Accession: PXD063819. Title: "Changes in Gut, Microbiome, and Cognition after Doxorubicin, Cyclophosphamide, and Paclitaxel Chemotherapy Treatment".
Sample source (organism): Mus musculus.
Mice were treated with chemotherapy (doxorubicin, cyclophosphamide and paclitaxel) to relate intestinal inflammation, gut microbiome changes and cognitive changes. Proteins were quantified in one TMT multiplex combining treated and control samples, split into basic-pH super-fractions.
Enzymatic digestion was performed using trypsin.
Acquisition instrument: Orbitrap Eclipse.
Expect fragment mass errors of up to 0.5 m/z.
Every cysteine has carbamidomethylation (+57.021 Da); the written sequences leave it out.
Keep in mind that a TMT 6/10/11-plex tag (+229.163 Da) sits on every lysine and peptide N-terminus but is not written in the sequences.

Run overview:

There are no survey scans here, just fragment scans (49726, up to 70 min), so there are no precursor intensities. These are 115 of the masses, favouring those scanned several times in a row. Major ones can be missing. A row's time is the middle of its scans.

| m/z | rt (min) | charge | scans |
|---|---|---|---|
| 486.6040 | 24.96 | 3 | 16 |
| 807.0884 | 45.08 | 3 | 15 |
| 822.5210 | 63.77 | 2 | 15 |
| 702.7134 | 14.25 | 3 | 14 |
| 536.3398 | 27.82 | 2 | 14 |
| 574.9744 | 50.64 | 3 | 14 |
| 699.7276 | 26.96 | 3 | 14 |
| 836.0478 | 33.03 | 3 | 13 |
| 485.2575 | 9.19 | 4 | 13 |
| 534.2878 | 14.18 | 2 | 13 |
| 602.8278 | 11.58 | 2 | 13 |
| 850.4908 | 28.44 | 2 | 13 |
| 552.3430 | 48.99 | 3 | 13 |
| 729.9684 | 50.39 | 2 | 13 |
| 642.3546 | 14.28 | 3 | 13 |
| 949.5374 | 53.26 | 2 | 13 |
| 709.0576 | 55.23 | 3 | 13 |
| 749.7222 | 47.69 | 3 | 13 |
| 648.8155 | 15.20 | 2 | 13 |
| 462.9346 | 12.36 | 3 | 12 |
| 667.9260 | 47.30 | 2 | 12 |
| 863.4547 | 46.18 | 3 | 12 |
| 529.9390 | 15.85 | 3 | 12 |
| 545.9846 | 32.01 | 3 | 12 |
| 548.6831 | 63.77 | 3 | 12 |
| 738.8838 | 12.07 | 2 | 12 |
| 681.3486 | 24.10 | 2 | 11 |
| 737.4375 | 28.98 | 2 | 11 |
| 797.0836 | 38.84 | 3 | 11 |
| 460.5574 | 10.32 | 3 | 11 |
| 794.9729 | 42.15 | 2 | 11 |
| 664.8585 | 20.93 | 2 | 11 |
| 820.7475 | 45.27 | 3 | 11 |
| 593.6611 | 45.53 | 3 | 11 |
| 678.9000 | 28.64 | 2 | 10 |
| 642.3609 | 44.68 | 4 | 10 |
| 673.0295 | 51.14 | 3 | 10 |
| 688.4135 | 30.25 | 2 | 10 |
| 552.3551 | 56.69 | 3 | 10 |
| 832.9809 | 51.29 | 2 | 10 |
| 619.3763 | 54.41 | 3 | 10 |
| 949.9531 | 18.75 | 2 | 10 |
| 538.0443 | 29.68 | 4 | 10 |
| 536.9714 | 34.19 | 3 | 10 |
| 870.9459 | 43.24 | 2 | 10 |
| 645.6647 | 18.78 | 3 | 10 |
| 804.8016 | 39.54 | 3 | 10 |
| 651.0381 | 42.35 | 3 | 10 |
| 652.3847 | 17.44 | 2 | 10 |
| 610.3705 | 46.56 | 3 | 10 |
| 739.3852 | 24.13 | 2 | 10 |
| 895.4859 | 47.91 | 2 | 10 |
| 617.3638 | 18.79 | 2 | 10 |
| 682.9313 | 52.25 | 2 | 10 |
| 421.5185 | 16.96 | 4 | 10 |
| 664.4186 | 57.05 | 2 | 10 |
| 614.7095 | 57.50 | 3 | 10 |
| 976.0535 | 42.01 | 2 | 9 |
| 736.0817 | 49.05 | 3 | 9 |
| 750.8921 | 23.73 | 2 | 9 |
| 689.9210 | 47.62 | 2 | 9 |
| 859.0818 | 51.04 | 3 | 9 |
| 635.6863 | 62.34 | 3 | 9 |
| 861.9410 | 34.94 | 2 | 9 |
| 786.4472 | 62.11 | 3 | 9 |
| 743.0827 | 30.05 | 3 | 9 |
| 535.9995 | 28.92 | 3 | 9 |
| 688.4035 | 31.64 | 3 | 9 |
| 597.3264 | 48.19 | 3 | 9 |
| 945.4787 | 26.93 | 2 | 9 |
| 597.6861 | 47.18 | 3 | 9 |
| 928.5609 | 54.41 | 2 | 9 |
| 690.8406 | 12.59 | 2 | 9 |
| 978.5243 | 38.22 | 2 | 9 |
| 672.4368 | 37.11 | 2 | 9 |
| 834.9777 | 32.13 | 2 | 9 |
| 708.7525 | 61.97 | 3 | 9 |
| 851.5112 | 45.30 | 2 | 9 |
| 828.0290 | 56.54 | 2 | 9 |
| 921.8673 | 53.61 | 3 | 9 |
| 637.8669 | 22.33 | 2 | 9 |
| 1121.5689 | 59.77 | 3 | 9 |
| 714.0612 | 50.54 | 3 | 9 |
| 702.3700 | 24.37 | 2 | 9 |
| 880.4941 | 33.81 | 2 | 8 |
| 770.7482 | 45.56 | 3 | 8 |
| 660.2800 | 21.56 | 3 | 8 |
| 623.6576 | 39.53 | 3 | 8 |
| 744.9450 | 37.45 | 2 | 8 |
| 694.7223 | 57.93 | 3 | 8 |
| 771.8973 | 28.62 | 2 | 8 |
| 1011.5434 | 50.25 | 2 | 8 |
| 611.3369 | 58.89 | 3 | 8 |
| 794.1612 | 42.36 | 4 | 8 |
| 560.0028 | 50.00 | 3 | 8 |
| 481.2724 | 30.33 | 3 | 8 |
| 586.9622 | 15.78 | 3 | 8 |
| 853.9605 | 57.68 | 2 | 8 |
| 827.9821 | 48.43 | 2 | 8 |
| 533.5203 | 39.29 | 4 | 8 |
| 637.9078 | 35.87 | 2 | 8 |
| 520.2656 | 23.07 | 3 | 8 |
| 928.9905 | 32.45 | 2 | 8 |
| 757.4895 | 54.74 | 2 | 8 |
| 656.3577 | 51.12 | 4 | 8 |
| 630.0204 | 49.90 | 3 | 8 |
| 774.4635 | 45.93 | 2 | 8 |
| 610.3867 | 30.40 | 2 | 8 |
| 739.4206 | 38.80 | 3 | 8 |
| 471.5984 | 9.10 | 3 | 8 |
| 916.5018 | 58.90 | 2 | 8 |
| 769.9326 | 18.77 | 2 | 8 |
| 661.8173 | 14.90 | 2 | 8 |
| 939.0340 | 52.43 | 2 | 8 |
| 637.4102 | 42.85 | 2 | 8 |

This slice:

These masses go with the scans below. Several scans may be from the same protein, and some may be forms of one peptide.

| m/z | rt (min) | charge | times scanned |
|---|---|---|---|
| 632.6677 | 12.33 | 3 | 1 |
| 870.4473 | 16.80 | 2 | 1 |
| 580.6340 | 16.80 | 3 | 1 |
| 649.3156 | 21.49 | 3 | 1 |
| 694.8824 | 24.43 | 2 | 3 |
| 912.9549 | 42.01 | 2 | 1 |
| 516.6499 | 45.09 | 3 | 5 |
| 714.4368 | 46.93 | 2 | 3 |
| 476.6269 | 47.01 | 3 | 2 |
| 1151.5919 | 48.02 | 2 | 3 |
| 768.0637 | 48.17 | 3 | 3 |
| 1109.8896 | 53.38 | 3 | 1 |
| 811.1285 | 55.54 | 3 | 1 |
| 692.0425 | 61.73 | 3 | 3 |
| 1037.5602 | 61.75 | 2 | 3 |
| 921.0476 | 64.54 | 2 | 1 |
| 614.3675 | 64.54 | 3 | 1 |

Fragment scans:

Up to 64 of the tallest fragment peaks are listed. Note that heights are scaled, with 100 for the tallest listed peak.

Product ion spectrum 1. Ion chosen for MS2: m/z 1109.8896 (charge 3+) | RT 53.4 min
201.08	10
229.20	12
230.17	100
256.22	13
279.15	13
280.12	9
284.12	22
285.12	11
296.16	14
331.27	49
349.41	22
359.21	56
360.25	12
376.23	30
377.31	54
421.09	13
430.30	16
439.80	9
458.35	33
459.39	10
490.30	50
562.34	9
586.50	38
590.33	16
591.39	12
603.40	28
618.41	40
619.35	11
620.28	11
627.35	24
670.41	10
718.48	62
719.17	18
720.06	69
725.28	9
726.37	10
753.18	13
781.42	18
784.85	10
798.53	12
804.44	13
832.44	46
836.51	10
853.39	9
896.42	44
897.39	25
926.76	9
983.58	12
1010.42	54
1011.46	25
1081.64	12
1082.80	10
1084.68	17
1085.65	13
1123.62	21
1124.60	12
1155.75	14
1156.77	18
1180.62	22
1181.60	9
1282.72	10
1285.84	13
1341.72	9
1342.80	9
Interpreted peaks: {"y1": 376.23, "y3": 586.50, "y6": 926.76, "y8": 1084.68, "y9": 1155.75, "y10": 1341.72, "y11^2": 720.06, "y12^2": 784.85, "b1": 359.21, "b2": 458.35, "b3": 618.41, "b4": 781.42, "b5": 896.42, "b6": 1010.42, "b7": 1123.62, "b8": 1180.62, "b12-H2O^2": 836.51, "a1": 331.27, "a2": 430.30, "a3": 590.33, "b1 iso1": 360.25, "b2 iso1": 459.39, "b3 iso1": 619.35, "b5 iso1": 897.39, "b6 iso1": 1011.46, "y8 iso1": 1085.65, "b7 iso1": 1124.60, "b8 iso1": 1181.60, "y10 iso1": 1342.80}
Top candidate: EVCYDNLGCFSDAEPWAGTAIRPLK - very strong, 99%
Protein: Inactive pancreatic lipase-related protein 1 (Pnliprp1, Q5BKQ4)

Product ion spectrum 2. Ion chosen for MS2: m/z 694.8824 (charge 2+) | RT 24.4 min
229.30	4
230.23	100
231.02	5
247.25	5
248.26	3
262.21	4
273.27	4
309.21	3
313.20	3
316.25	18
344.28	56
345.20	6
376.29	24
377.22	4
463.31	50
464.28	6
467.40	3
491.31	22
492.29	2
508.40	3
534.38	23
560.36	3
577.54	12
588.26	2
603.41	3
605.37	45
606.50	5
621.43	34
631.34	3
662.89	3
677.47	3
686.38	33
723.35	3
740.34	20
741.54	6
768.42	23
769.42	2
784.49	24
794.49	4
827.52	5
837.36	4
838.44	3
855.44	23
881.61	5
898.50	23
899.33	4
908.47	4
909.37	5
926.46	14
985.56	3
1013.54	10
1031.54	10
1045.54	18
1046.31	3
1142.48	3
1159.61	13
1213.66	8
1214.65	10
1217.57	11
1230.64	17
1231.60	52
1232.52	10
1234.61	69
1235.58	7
Interpreted peaks: {"y1": 376.29, "y3": 534.38, "y4": 621.43, "y5": 784.49, "y6": 898.50, "y7": 1045.54, "b1": 344.28, "b2": 491.31, "b3": 605.37, "b4": 768.42, "b5": 855.44, "b6": 926.46, "b7": 1013.54, "y4-H2O": 603.41, "b3-NH3": 588.26, "b5-H2O": 837.36, "b6-H2O": 908.47, "b6-NH3": 909.37, "a1": 316.25, "a5": 827.52, "a7": 985.56, "y2 or a2": 463.31, "y1 iso1": 377.22, "b2 iso1": 492.29, "b3 iso1": 606.50, "b4 iso1": 769.42, "y6 iso1": 899.33}
Top candidate: NFNYSASK - very strong, 99%
Protein: Inactive pancreatic lipase-related protein 1 (Pnliprp1, Q5BKQ4)

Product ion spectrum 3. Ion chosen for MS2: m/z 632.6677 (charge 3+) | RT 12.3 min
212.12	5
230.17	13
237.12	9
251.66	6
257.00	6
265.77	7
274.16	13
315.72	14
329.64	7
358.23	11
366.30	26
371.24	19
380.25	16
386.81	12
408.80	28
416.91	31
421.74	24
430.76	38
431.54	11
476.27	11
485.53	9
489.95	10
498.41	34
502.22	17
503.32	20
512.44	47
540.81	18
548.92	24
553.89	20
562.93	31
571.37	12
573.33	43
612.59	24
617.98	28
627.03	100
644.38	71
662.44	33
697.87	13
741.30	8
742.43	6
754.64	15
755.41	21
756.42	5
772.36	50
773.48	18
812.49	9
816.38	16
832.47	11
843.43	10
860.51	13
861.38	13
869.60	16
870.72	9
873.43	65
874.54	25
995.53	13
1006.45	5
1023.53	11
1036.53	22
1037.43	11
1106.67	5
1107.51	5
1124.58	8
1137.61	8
Interpreted peaks: {"y2": 274.16, "y4": 502.22, "y4^2": 251.66, "y5": 573.33, "y6": 644.38, "y7": 772.36, "y7^2": 386.81, "y8": 873.43, "y9": 1036.53, "y10": 1137.61, "b3^2": 265.77, "b4^2": 329.64, "b5^2": 380.25, "b6": 860.51, "b6^2": 430.76, "b7": 1023.53, "b7^2": 512.44, "b8": 1124.58, "b8^2": 562.93, "b10^2": 662.44, "b11^2": 697.87, "b14^2": 861.38, "y3-NH3": 371.24, "b5-H2O": 741.30, "b6-NH3": 843.43, "b7-NH3": 1006.45, "b7-H2O^2": 503.32, "b8-H2O": 1106.67, "b8-H2O^2": 553.89, "b9-H2O^2": 617.98, "a1": 358.23, "a6": 832.47, "y7 iso1": 773.48, "y8 iso1": 874.54, "y9 iso1": 1037.43}
Top candidate: RGSQTTYTQAANNVR - very strong, 99%
Protein: Inactive pancreatic lipase-related protein 1 (Pnliprp1, Q5BKQ4)

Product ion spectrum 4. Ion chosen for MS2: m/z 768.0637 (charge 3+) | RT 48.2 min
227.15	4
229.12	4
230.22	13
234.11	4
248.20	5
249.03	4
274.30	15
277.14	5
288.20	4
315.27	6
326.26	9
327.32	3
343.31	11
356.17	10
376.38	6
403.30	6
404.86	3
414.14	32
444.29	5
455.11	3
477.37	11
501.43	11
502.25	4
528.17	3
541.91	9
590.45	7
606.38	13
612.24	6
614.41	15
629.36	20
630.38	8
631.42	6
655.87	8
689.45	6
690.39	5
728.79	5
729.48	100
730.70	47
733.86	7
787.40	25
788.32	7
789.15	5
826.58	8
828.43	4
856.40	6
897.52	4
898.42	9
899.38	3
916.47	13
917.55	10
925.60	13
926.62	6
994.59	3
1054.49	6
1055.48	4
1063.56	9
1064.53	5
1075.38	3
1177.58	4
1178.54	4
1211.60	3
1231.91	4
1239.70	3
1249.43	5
Interpreted peaks: {"y2": 274.30, "y3": 403.30, "y5": 629.36, "y7": 787.40, "y8": 916.47, "y9": 1063.56, "y10": 1177.58, "y12^2": 689.45, "b1": 343.31, "b2": 444.29, "b3": 501.43, "b4": 614.41, "b5": 729.48, "b6": 826.58, "b7": 925.60, "b10": 1239.70, "y8-H2O": 898.42, "b6^2 or b10^3": 414.14, "b3 iso1": 502.25, "y5 iso1": 630.38, "y7 iso1": 788.32, "y8-H2O iso1": 899.38, "y8 iso1": 917.55, "b7 iso1": 926.62}
Top candidate: ITGLDPVEANFEGTPEEVR - very strong, 99%
Protein: Inactive pancreatic lipase-related protein 1 (Pnliprp1, Q5BKQ4)

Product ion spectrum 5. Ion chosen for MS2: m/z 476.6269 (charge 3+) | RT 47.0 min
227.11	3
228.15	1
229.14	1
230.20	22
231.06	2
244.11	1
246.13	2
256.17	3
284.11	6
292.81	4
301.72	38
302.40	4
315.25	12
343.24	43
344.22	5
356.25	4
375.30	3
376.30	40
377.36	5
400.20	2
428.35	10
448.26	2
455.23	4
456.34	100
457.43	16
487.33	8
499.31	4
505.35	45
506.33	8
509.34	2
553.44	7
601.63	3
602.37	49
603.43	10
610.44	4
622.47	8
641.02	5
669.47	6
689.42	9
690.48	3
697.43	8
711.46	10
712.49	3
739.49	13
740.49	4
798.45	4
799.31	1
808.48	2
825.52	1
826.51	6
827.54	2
Interpreted peaks: {"y1": 376.30, "y2": 505.35, "y3": 602.37, "y3^2": 301.72, "y4": 689.42, "b1": 343.24, "b2": 456.34, "b3": 553.44, "b4": 739.49, "b5": 826.51, "b5-H2O": 808.48, "a1": 315.25, "a2": 428.35, "a4": 711.46, "y1 iso1": 377.36, "b2 iso1": 457.43, "y2 iso1": 506.33, "y3 iso1": 603.43, "y4 iso1": 690.48, "b4 iso1": 740.49, "b5 iso1": 827.54}
Top candidate: LLPWSPEK - very strong, 99%
Protein: Inactive pancreatic lipase-related protein 1 (Pnliprp1, Q5BKQ4)

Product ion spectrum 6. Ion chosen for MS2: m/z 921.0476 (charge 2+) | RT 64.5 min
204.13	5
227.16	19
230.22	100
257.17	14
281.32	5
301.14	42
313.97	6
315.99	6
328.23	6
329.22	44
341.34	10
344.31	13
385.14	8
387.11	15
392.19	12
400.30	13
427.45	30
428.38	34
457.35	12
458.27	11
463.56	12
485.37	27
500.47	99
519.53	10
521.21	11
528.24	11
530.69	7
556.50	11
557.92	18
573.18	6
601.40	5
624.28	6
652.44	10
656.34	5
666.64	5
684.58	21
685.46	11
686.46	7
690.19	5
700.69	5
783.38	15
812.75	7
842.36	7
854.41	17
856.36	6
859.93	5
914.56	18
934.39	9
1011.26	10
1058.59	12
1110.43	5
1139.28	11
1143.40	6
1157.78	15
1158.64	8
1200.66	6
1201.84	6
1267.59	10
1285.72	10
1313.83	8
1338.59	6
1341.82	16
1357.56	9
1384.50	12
Interpreted peaks: {"y3": 387.11, "y4": 500.47, "y9": 1058.59, "y10": 1157.78, "y11": 1285.72, "b1": 329.22, "b2": 428.38, "b3": 485.37, "b4": 556.50, "b5": 684.58, "b6": 783.38, "b7": 854.41, "b11": 1341.82, "y2-NH3": 257.17, "b5-H2O": 666.64, "a1": 301.14, "a2": 400.30, "a3": 457.35, "a5": 656.34, "a11": 1313.83, "b5 iso1": 685.46, "y10 iso1": 1158.64}
Top candidate: VVGAQVAQMIDILVR - very strong, 99%
Protein: Inactive pancreatic lipase-related protein 1 (Pnliprp1, Q5BKQ4)

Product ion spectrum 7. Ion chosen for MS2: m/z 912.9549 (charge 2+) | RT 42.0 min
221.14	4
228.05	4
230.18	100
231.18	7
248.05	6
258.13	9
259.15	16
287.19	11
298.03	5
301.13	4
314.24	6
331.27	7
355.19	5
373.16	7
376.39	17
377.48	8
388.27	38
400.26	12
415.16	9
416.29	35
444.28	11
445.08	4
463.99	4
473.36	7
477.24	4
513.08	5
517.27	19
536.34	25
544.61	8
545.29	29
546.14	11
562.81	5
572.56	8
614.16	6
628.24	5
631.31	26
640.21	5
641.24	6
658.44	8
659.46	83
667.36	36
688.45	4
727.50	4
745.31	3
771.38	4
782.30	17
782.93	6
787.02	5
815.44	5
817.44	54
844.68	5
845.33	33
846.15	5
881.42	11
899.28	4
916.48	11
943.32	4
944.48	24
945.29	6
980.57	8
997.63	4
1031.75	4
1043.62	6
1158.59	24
Interpreted peaks: {"y1": 376.39, "y2": 536.34, "y3": 667.36, "y4": 782.30, "y5": 881.42, "y6": 980.57, "b1": 287.19, "b2": 416.29, "b3": 545.29, "b4": 659.46, "b5": 845.33, "b6": 944.48, "b7": 1043.62, "b8": 1158.59, "b4-H2O": 641.24, "a1": 259.15, "a2": 388.27, "a3": 517.27, "a4": 631.31, "a5": 817.44, "a6": 916.48, "b3 iso1": 546.14, "b5 iso1": 846.15, "b6 iso1": 945.29}
Top candidate: GEENWVVDMCK - very strong, 99%
Protein: Inactive pancreatic lipase-related protein 1 (Pnliprp1, Q5BKQ4)

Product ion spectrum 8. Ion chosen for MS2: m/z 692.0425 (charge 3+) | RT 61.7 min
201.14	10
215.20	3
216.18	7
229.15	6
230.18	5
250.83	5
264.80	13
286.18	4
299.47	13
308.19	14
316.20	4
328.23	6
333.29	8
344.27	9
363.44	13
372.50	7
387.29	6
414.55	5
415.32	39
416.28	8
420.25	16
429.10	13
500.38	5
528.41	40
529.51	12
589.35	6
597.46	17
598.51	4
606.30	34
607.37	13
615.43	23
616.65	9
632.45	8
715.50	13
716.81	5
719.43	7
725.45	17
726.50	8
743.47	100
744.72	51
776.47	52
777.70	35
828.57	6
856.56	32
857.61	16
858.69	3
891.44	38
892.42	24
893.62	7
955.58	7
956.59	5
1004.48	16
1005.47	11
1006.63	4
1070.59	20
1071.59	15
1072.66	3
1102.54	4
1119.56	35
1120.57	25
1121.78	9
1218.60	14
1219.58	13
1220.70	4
Interpreted peaks: {"y3": 333.29, "y4": 420.25, "y5": 606.30, "y6": 719.43, "y7": 776.47, "y8": 891.44, "y9": 1004.48, "y10": 1119.56, "y11": 1218.60, "b1": 344.27, "b2": 415.32, "b3": 528.41, "b3^2": 264.80, "b4": 615.43, "b4^2": 308.19, "b5": 743.47, "b6": 856.56, "b7": 955.58, "b8": 1070.59, "y5-NH3": 589.35, "y10-NH3": 1102.54, "b4-H2O": 597.46, "b5-H2O": 725.45, "a2": 387.29, "a3": 500.38, "a5": 715.50, "b2 iso1": 416.28, "b3 iso1": 529.51, "b4-H2O iso1": 598.51, "y5 iso1": 607.37, "b5-H2O iso1": 726.50, "b6 iso1": 857.61, "y8 iso1": 892.42, "b7 iso1": 956.59, "y9 iso1": 1005.47, "b8 iso1": 1071.59, "y10 iso1": 1120.57, "y11 iso1": 1219.58}
Top candidate: NALSQIVDIDGIWSGTR - very strong, 99%
Protein: Inactive pancreatic lipase-related protein 1 (Pnliprp1, Q5BKQ4)

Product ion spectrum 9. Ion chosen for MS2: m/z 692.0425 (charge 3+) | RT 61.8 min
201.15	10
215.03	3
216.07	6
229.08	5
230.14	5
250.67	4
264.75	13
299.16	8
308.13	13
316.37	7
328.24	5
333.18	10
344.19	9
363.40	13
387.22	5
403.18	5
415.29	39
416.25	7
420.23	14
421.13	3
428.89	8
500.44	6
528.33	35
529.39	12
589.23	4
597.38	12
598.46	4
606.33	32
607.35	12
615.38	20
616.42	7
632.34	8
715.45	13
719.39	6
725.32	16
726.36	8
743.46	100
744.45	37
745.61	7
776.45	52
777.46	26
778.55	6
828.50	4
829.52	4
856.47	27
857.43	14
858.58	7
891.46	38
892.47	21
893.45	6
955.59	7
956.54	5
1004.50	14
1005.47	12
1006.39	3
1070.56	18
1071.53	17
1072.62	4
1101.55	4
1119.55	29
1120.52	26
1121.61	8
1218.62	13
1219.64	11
Same precursor as scan 8 and at about the same time. Shared peaks include that scan's y4, y5, y6, y7, y8, y9, y10 and y11.
Interpreted peaks: {"y3": 333.18, "y4": 420.23, "y5": 606.33, "y6": 719.39, "y7": 776.45, "y8": 891.46, "y9": 1004.50, "y10": 1119.55, "y11": 1218.62, "b1": 344.19, "b2": 415.29, "b3": 528.33, "b3^2": 264.75, "b4": 615.38, "b5": 743.46, "b6": 856.47, "b6^2": 428.89, "b7": 955.59, "b8": 1070.56, "y4-NH3": 403.18, "y5-NH3": 589.23, "y10-H2O": 1101.55, "b4-H2O": 597.38, "a2": 387.22, "a3": 500.44, "a5": 715.45, "b2 iso1": 416.25, "y4 iso1": 421.13, "b3 iso1": 529.39, "b4-H2O iso1": 598.46, "y5 iso1": 607.35, "b4 iso1": 616.42, "b5 iso1": 744.45, "y7 iso1": 777.46, "b6 iso1": 857.43, "y8 iso1": 892.47, "b7 iso1": 956.54, "y11 iso1": 1219.64}
Top candidate: NALSQIVDIDGIWSGTR - very strong, 99%
Protein: Inactive pancreatic lipase-related protein 1 (Pnliprp1, Q5BKQ4)

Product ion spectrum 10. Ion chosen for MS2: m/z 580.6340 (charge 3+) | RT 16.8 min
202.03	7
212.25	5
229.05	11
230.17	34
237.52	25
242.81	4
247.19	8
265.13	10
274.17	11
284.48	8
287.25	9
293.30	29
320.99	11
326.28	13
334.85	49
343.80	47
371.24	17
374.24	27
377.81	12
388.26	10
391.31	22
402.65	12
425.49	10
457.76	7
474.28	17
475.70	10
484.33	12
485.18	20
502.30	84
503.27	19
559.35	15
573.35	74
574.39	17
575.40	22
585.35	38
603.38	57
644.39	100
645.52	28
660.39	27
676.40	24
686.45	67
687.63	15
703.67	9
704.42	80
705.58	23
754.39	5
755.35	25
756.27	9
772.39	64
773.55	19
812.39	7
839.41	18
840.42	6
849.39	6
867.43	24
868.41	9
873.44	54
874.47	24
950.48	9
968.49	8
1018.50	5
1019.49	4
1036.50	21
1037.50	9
Against scan 3, the neutral mass is about 156.10 Da lighter. The peaks in common include that scan's y2, y5, y6, y7, y8 and y9. Moved by the same mass: that scan's b6 to 704.42 (b5 here), b7 to 867.43 (b6 here), b8 to 968.49 (b7 here).
Interpreted peaks: {"y2": 274.17, "y3": 388.26, "y5": 573.35, "y6": 644.39, "y7": 772.39, "y8": 873.44, "y9": 1036.50, "b1": 287.25, "b2": 374.24, "b4": 603.38, "b5": 704.42, "b6": 867.43, "b7": 968.49, "y3-NH3": 371.24, "y7-NH3": 755.35, "y9-H2O": 1018.50, "b4-H2O": 585.35, "b5-H2O": 686.45, "b6-H2O": 849.39, "b7-H2O": 950.48, "a3": 474.28, "a5": 676.40, "b3-H2O or y4-H2O": 484.33, "y4 or b3": 502.30, "y5 iso1": 574.39, "y6 iso1": 645.52, "b5-H2O iso1": 687.63, "b5 iso1": 705.58, "y7-NH3 iso1": 756.27, "y7 iso1": 773.55, "b6 iso1": 868.41, "y8 iso1": 874.47, "y9 iso1": 1037.50}
Top candidate: GSQTTYTQAANNVR - very strong, 99%
Protein: Inactive pancreatic lipase-related protein 1 (Pnliprp1, Q5BKQ4)

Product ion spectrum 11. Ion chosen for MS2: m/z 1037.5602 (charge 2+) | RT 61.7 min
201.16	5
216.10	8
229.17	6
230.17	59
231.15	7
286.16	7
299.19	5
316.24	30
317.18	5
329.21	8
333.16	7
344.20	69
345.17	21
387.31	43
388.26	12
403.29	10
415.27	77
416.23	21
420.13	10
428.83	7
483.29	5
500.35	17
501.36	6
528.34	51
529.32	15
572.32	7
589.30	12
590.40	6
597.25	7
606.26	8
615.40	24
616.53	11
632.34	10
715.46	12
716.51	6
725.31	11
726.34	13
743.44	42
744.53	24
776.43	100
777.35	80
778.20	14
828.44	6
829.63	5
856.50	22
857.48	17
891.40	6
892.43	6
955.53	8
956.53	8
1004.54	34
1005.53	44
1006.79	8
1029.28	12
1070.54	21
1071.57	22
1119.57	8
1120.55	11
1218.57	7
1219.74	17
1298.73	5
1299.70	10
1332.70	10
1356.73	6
The same neutral mass as scan 8, in a different charge state and at about the same time. The peaks in common include scan 8's y3, y4, y5, y7, y8, y9, y10 and y11.
Interpreted peaks: {"y3": 333.16, "y4": 420.13, "y5": 606.26, "y7": 776.43, "y8": 891.40, "y9": 1004.54, "y10": 1119.57, "y11": 1218.57, "b1": 344.20, "b2": 415.27, "b3": 528.34, "b4": 615.40, "b5": 743.44, "b6": 856.50, "b7": 955.53, "b8": 1070.54, "b10": 1298.73, "y4-NH3": 403.29, "y5-NH3": 589.30, "b4-H2O": 597.25, "b5-H2O": 725.31, "b5-NH3": 726.34, "a1": 316.24, "a2": 387.31, "a3": 500.35, "a5": 715.46, "a6": 828.44, "b2 iso1": 416.23, "b3 iso1": 529.32, "b4 iso1": 616.53, "b5 iso1": 744.53}
Top candidate: NALSQIVDIDGIWSGTR - very strong, 99%
Protein: Inactive pancreatic lipase-related protein 1 (Pnliprp1, Q5BKQ4)

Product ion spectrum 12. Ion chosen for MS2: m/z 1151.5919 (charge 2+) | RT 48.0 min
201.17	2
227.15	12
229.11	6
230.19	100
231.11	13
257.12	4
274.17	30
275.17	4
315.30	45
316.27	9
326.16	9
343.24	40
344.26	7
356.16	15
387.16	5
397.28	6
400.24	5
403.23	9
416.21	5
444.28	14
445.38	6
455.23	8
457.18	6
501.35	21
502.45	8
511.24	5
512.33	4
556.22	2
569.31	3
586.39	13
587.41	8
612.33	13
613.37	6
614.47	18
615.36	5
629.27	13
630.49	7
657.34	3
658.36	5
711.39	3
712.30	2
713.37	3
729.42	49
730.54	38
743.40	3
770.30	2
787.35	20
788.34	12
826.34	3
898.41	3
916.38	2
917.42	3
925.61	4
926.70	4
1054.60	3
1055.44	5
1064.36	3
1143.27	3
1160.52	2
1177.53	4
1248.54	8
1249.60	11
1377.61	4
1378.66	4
The same neutral mass as scan 4, at another charge and at about the same time. The peaks in common include that scan's b6, b7, y2, y3, y5, y7, y8 and y10.
Interpreted peaks: {"y2": 274.17, "y3": 403.23, "y5": 629.27, "y7": 787.35, "y8": 916.38, "y10": 1177.53, "y11": 1248.54, "y12": 1377.61, "b1": 343.24, "b2": 444.28, "b3": 501.35, "b4": 614.47, "b5": 729.42, "b6": 826.34, "b7": 925.61, "b8": 1054.60, "y2-NH3": 257.12, "y5-NH3": 612.33, "y6-NH3": 713.37, "y7-NH3": 770.30, "y8-H2O": 898.41, "y10-NH3": 1160.52, "b5-H2O": 711.39, "a1": 315.30, "a2": 416.21, "a4": 586.39, "b2 iso1": 445.38, "b3 iso1": 502.45, "y5-NH3 iso1": 613.37, "b4 iso1": 615.36, "y7 iso1": 788.34, "y12 iso1": 1378.66}
Top candidate: ITGLDPVEANFEGTPEEVR - very strong, 99%
Protein: Inactive pancreatic lipase-related protein 1 (Pnliprp1, Q5BKQ4)

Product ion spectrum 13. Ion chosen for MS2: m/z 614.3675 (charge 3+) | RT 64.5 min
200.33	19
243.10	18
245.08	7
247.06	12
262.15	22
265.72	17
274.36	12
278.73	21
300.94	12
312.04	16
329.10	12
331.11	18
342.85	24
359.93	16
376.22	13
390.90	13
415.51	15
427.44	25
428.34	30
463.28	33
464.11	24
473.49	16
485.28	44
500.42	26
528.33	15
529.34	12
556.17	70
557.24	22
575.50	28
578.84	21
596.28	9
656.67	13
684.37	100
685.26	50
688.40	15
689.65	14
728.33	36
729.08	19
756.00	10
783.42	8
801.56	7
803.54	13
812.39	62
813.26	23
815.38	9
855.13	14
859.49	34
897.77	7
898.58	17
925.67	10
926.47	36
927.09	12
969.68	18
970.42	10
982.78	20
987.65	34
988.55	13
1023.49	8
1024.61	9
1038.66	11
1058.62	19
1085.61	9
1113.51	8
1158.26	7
The same neutral mass as scan 6, in a different charge state and at about the same time. The peaks in common include scan 6's b1, b2, b3, b4, b5, b6, y4 and y9.
Interpreted peaks: {"y2": 274.36, "y4": 500.42, "y6": 728.33, "y7": 859.49, "y8": 987.65, "y9": 1058.62, "b1": 329.10, "b2": 428.34, "b3": 485.28, "b4": 556.17, "b5": 684.37, "b6": 783.42, "b8": 982.78, "b9": 1113.51, "b4 iso1": 557.24, "b5 iso1": 685.26, "y8 iso1": 988.55}
Top candidate: VVGAQVAQMIDILVR - very strong, 99%
Protein: Inactive pancreatic lipase-related protein 1 (Pnliprp1, Q5BKQ4)

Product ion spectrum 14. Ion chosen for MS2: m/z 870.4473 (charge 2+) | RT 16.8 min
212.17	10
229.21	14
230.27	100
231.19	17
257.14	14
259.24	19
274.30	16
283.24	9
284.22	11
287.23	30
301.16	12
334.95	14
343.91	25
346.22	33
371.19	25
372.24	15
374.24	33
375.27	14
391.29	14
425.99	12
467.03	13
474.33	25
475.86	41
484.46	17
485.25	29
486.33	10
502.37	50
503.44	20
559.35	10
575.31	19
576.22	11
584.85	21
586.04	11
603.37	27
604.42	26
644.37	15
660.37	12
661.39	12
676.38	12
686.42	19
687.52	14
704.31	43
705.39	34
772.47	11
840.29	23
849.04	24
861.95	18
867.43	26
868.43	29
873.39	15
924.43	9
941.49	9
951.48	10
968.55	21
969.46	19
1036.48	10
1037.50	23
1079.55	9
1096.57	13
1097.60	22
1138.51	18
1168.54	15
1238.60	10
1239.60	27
The same neutral mass as scan 10, in a different charge state and at about the same time. The peaks in common include scan 10's b5, b6, b7, y2, y6, y7, y8 and y9.
Interpreted peaks: {"y2": 274.30, "y6": 644.37, "y7": 772.47, "y8": 873.39, "y9": 1036.48, "y11": 1238.60, "b1": 287.23, "b2": 374.24, "b4": 603.37, "b5": 704.31, "b6": 867.43, "b7": 968.55, "b8": 1096.57, "b5-H2O": 686.42, "b7-NH3": 951.48, "b8-NH3": 1079.55, "a1": 259.24, "a2": 346.22, "a3": 474.33, "a4": 575.31, "a5": 676.38, "b3-NH3 or y4-NH3": 485.25, "y4 or b3": 502.37}
Top candidate: GSQTTYTQAANNVR - very strong, 99%
Protein: Inactive pancreatic lipase-related protein 1 (Pnliprp1, Q5BKQ4)

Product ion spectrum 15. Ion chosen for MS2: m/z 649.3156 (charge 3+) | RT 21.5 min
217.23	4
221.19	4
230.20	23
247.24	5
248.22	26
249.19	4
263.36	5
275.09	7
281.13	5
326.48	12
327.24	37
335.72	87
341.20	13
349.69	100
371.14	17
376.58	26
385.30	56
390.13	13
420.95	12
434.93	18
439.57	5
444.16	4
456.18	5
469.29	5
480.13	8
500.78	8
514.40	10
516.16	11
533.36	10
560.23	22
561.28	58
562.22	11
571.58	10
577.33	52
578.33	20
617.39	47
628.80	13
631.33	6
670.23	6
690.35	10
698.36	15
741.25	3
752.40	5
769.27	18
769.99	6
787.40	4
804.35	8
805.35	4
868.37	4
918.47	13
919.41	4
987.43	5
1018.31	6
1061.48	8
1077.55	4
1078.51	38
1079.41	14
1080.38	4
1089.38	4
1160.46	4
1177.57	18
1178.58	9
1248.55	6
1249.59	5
Interpreted peaks: {"y4": 480.13, "y5": 577.33, "y6": 690.35, "y8": 918.47, "y9": 1078.51, "y10": 1177.57, "y11": 1248.55, "y13^3": 500.78, "b1": 390.13, "b3": 561.28, "b4": 698.36, "b4^2": 349.69, "b5": 769.27, "b5^2": 385.30, "b6": 868.37, "b6^2": 434.93, "b8^2": 571.58, "b9^2": 628.80, "y5-NH3": 560.23, "y7-NH3": 787.40, "y9-NH3": 1061.48, "y14-H2O^2": 769.99, "b5-NH3": 752.40, "a3": 533.36, "b3 iso1": 562.22, "y5 iso1": 578.33, "y8 iso1": 919.41, "y9 iso1": 1079.41, "y10 iso1": 1178.58, "y11 iso1": 1249.59}
Top candidate: CGNHAVCNNLPGTFR - very strong, 99%
Protein: Nidogen-1 (Nid1, P10493)

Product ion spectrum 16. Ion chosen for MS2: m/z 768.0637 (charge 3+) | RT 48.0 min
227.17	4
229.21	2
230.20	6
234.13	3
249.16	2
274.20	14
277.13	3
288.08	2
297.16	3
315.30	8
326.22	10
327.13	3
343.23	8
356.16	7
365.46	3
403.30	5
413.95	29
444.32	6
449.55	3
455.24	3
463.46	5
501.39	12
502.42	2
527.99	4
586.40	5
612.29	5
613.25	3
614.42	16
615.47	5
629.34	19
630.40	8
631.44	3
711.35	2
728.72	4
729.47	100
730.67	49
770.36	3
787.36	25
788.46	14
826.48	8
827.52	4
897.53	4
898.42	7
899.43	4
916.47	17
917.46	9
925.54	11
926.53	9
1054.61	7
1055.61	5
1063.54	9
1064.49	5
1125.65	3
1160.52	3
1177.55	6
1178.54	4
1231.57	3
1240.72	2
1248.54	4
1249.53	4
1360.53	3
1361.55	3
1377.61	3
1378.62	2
The same precursor as scan 4 and at about the same time. Recurring here: scan 4's b7, y2, y3, y5, y7, y8, y9 and y10.
Interpreted peaks: {"y2": 274.20, "y3": 403.30, "y5": 629.34, "y7": 787.36, "y8": 916.47, "y9": 1063.54, "y10": 1177.55, "y11": 1248.54, "y12": 1377.61, "b1": 343.23, "b2": 444.32, "b3": 501.39, "b4": 614.42, "b5": 729.47, "b6": 826.48, "b6^2": 413.95, "b7": 925.54, "b8": 1054.61, "b9": 1125.65, "y5-NH3": 612.29, "y7-NH3": 770.36, "y8-H2O": 898.42, "y10-NH3": 1160.52, "y11-NH3": 1231.57, "b5-H2O": 711.35, "a4": 586.40, "a7": 897.53, "b3 iso1": 502.42, "y5-NH3 iso1": 613.25, "b4 iso1": 615.47, "y5 iso1": 630.40, "y7 iso1": 788.46, "b6 iso1": 827.52, "y8 iso1": 917.46, "b7 iso1": 926.53, "y10 iso1": 1178.54, "y12 iso1": 1378.62}
Top candidate: ITGLDPVEANFEGTPEEVR - very strong, 99%
Protein: Inactive pancreatic lipase-related protein 1 (Pnliprp1, Q5BKQ4)

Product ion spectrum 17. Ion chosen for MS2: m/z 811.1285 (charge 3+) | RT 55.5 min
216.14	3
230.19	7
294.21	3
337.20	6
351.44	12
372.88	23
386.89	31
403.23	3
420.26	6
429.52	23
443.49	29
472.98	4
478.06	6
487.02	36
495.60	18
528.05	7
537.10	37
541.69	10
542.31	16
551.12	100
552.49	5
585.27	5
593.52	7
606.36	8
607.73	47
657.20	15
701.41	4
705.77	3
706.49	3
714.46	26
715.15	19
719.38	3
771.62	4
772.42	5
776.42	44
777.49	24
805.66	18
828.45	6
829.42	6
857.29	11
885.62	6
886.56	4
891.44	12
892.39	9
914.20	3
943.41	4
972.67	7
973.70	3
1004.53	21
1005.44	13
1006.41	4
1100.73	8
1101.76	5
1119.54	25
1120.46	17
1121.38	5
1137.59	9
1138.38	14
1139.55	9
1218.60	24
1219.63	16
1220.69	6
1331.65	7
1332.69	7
Relative to scan 11, this peptide measures about 357.26 Da heavier. Shared peaks include that scan's y4, y5, y7, y8, y9, y10 and y11. Moved by the same mass: scan 11's b2 to 772.42 (b3 here), b3 to 885.62 (b4 here), b4 to 972.67 (b5 here), b5 to 1100.73 (b6 here).
Interpreted peaks: {"y4": 420.26, "y5": 606.36, "y6": 719.38, "y7": 776.42, "y8": 891.44, "y9": 1004.53, "y10": 1119.54, "y11": 1218.60, "y12": 1331.65, "b1^2": 294.21, "b2^2": 351.44, "b3": 772.42, "b3^2": 386.89, "b4": 885.62, "b4^2": 443.49, "b5": 972.67, "b5^2": 487.02, "b6": 1100.73, "b6^2": 551.12, "b7^2": 607.73, "b8^2": 657.20, "b9^2": 714.46, "b11^2": 828.45, "y4-NH3": 403.23, "y7 iso1": 777.49, "b4 iso1": 886.56, "y8 iso1": 892.39, "b5 iso1": 973.70, "y9 iso1": 1005.44, "b6 iso1": 1101.76, "y10 iso1": 1120.46, "y11 iso1": 1219.63}
Top candidate: KNALSQIVDIDGIWSGTR - very strong, 99%
Protein: Inactive pancreatic lipase-related protein 1 (Pnliprp1, Q5BKQ4)

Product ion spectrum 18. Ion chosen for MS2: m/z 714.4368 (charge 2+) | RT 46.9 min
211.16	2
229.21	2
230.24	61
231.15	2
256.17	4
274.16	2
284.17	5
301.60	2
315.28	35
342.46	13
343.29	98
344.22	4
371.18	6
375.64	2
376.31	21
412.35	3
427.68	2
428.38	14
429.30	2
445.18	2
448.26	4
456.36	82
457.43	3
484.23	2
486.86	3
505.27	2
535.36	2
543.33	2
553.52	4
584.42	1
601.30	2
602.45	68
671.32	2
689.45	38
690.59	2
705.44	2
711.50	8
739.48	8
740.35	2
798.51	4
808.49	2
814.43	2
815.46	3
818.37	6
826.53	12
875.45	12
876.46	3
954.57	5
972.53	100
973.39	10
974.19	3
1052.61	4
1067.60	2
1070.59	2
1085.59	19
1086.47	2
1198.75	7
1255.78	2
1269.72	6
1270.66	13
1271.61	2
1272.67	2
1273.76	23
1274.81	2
Same neutral mass as scan 5, at another charge and at about the same time. Recurring here: that scan's b2, b3, b4, b5, y1, y2, y3 and y4.
Interpreted peaks: {"y1": 376.31, "y2": 505.27, "y3": 602.45, "y4": 689.45, "y5": 875.45, "y6": 972.53, "y6^2": 486.86, "y7": 1085.59, "b1": 343.29, "b2": 456.36, "b3": 553.52, "b4": 739.48, "b5": 826.53, "b7": 1052.61, "y4-H2O": 671.32, "y6-H2O": 954.57, "y7-H2O": 1067.60, "b3-H2O": 535.36, "b5-H2O": 808.49, "a1": 315.28, "a2": 428.38, "a4": 711.50, "a5": 798.51, "b2 iso1": 457.43, "y4 iso1": 690.59, "b4 iso1": 740.35, "y5 iso1": 876.46, "y6 iso1": 973.39, "y7 iso1": 1086.47}
Top candidate: LLPWSPEK - very strong, 99%
Protein: Inactive pancreatic lipase-related protein 1 (Pnliprp1, Q5BKQ4)

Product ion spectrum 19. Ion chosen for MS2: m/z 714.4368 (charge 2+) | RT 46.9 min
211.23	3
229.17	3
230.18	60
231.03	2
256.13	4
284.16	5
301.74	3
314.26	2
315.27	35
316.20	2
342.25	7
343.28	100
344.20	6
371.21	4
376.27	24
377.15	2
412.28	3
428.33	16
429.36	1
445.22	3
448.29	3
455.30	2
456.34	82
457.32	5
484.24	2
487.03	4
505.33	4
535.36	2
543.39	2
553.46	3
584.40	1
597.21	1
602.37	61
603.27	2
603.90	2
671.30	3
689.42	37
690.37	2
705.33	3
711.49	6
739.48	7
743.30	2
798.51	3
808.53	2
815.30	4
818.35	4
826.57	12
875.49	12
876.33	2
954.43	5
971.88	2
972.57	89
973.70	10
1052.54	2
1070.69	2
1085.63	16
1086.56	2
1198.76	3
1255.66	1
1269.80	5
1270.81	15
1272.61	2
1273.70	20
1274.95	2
The same precursor as scan 18 and at about the same time. The peaks in common include that scan's y1, y2, y3, y4, y5, y6, y6^2 and y7.
Interpreted peaks: {"y1": 376.27, "y2": 505.33, "y3": 602.37, "y4": 689.42, "y5": 875.49, "y6": 972.57, "y6^2": 487.03, "y7": 1085.63, "b1": 343.28, "b2": 456.34, "b3": 553.46, "b4": 739.48, "b5": 826.57, "b7": 1052.54, "y3-H2O": 584.40, "y4-H2O": 671.30, "b3-H2O": 535.36, "b5-H2O": 808.53, "a1": 315.27, "a2": 428.33, "a4": 711.49, "a5": 798.51, "y1 iso1": 377.15, "b2 iso1": 457.32, "y3 iso1": 603.27, "y4 iso1": 690.37, "y5 iso1": 876.33, "y6 iso1": 973.70, "y7 iso1": 1086.56}
Top candidate: LLPWSPEK - very strong, 99%
Protein: Inactive pancreatic lipase-related protein 1 (Pnliprp1, Q5BKQ4)

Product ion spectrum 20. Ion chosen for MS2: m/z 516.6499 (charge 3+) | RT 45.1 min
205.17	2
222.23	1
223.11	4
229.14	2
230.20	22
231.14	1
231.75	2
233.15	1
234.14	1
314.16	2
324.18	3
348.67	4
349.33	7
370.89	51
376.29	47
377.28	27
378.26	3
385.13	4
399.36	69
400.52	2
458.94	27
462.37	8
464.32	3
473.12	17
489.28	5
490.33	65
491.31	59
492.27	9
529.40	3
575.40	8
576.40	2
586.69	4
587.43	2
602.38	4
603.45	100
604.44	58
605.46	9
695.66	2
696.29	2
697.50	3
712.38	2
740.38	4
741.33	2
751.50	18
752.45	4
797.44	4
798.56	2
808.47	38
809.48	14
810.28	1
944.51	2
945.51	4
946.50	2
Interpreted peaks: {"y1": 376.29, "y2": 491.31, "y3": 604.44, "y4": 751.50, "y5": 808.47, "y6": 945.51, "b2": 490.33, "b3": 603.45, "b4": 740.38, "b4^2": 370.89, "b5": 797.44, "b5^2": 399.36, "b7^2": 529.40, "a1": 349.33, "a2": 462.37, "a3": 575.40, "b6^2 or y6^2": 473.12, "y2 iso1": 492.27, "y3 iso1": 605.46, "b4 iso1": 741.33, "y4 iso1": 752.45, "b5 iso1": 798.56, "y5 iso1": 809.48, "y6 iso1": 946.50}
Top candidate: FIIHGFIDK - very strong, 99%
Protein: Inactive pancreatic lipase-related protein 1 (Pnliprp1, Q5BKQ4) (or a close relative)

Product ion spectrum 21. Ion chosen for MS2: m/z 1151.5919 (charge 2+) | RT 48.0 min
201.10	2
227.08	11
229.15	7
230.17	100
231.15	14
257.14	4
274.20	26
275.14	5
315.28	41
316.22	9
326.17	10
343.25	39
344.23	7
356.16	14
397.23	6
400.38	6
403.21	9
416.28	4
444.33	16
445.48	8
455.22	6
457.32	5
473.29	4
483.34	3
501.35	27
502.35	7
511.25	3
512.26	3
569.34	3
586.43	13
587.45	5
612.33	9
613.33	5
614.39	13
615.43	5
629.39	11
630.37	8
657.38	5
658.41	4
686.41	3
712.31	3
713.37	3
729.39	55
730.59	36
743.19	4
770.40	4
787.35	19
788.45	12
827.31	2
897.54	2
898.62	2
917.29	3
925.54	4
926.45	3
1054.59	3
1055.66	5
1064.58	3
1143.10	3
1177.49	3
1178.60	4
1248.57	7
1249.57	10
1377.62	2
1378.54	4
Same precursor as scan 12 and at about the same time. Recurring here: that scan's b7, b8, y2, y3, y5, y10, y11 and y12.
Interpreted peaks: {"y2": 274.20, "y3": 403.21, "y5": 629.39, "y10": 1177.49, "y11": 1248.57, "y12": 1377.62, "b1": 343.25, "b2": 444.33, "b3": 501.35, "b4": 614.39, "b5": 729.39, "b7": 925.54, "b8": 1054.59, "y2-NH3": 257.14, "y5-NH3": 612.33, "y7-NH3": 770.40, "b3-H2O": 483.34, "a1": 315.28, "a2": 416.28, "a3": 473.29, "a4": 586.43, "a7": 897.54, "y7 or y14^2": 787.35, "b3 iso1": 502.35, "y5-NH3 iso1": 613.33, "b4 iso1": 615.43}
Top candidate: ITGLDPVEANFEGTPEEVR - very strong, 99%
Protein: Inactive pancreatic lipase-related protein 1 (Pnliprp1, Q5BKQ4)

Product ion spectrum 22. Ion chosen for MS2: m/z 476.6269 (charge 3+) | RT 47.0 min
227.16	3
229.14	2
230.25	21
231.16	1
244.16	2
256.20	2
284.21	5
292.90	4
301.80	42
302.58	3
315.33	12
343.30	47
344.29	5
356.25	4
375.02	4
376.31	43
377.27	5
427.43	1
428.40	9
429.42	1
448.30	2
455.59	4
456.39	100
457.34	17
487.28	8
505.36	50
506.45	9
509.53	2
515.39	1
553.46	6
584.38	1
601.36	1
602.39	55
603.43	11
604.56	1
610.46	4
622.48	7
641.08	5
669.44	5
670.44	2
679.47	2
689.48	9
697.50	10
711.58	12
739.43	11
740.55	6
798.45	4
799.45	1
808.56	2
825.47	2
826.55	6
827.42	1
Same precursor as scan 5 and at about the same time. Recurring here: scan 5's b3, b4, b5, y1, y2, y3, y3^2 and y4.
Interpreted peaks: {"y1": 376.31, "y2": 505.36, "y3": 602.39, "y3^2": 301.80, "y4": 689.48, "b1": 343.30, "b2": 456.39, "b3": 553.46, "b4": 739.43, "b5": 826.55, "b5-H2O": 808.56, "a1": 315.33, "a2": 428.40, "y1 iso1": 377.27, "b2 iso1": 457.34, "y2 iso1": 506.45, "y3 iso1": 603.43, "b4 iso1": 740.55, "b5 iso1": 827.42}
Top candidate: LLPWSPEK - very strong, 99%
Protein: Inactive pancreatic lipase-related protein 1 (Pnliprp1, Q5BKQ4)

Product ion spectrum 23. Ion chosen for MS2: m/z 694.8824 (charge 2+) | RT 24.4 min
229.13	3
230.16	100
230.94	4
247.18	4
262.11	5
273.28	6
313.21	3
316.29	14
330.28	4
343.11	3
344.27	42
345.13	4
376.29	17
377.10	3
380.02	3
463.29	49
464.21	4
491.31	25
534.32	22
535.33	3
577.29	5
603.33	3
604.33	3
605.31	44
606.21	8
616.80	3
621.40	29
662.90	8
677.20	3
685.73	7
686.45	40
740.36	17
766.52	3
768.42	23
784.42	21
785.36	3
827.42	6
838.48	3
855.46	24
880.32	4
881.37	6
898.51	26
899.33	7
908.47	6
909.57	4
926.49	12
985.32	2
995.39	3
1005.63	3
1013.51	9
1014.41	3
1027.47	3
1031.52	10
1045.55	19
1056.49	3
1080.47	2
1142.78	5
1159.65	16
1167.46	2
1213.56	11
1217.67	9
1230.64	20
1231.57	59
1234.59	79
Same precursor as scan 2 and at about the same time. Shared peaks include that scan's b6, b7, y1, y3, y4, y5, y6 and y7.
Interpreted peaks: {"y1": 376.29, "y3": 534.32, "y4": 621.40, "y5": 784.42, "y6": 898.51, "y7": 1045.55, "b1": 344.27, "b2": 491.31, "b3": 605.31, "b4": 768.42, "b5": 855.46, "b6": 926.49, "b7": 1013.51, "y4-H2O": 603.33, "y4-NH3": 604.33, "y5-H2O": 766.52, "y7-H2O": 1027.47, "b5-NH3": 838.48, "b6-H2O": 908.47, "a1": 316.29, "a3": 577.29, "a4": 740.36, "a5": 827.42, "y2 or a2": 463.29, "y1 iso1": 377.10, "y3 iso1": 535.33, "b3 iso1": 606.21, "y5 iso1": 785.36, "y6 iso1": 899.33, "b7 iso1": 1014.41}
Top candidate: NFNYSASK - very strong, 99%
Protein: Inactive pancreatic lipase-related protein 1 (Pnliprp1, Q5BKQ4)

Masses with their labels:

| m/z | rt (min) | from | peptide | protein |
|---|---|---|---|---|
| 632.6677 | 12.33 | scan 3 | RGSQTTYTQAANNVR | Pnliprp1 |
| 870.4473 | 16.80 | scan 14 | GSQTTYTQAANNVR | Pnliprp1 |
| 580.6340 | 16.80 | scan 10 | GSQTTYTQAANNVR | Pnliprp1 |
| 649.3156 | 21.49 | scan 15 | CGNHAVCNNLPGTFR | Nid1 |
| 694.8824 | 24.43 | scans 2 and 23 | NFNYSASK | Pnliprp1 |
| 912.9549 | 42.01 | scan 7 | GEENWVVDMCK | Pnliprp1 |
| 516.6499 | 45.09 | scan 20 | FIIHGFIDK | Pnliprp1 (or a close relative) |
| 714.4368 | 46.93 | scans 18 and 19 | LLPWSPEK | Pnliprp1 |
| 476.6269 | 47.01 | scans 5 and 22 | LLPWSPEK | Pnliprp1 |
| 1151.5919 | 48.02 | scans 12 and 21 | ITGLDPVEANFEGTPEEVR | Pnliprp1 |
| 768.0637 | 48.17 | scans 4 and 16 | ITGLDPVEANFEGTPEEVR | Pnliprp1 |
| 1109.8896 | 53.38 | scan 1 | EVCYDNLGCFSDAEPWAGTAIRPLK | Pnliprp1 |
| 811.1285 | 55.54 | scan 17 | KNALSQIVDIDGIWSGTR | Pnliprp1 |
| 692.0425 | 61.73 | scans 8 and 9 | NALSQIVDIDGIWSGTR | Pnliprp1 |
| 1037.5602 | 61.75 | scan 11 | NALSQIVDIDGIWSGTR | Pnliprp1 |
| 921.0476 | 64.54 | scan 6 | VVGAQVAQMIDILVR | Pnliprp1 |
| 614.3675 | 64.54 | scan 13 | VVGAQVAQMIDILVR | Pnliprp1 |

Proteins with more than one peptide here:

- Scans 1, 2, 3, 4, 5, 6, 7, 8, 9, 10, 11, 12, 13, 14, 16, 17, 18, 19, 20, 21, 22 and 23: 11 peptides of Inactive pancreatic lipase-related protein 1 (Pnliprp1, Q5BKQ4). These scans cover residues 19-51, 91-110, 127-164, 190-208 and 257-274 of its 473 residues. 1 of the peptides could also come from a close relative.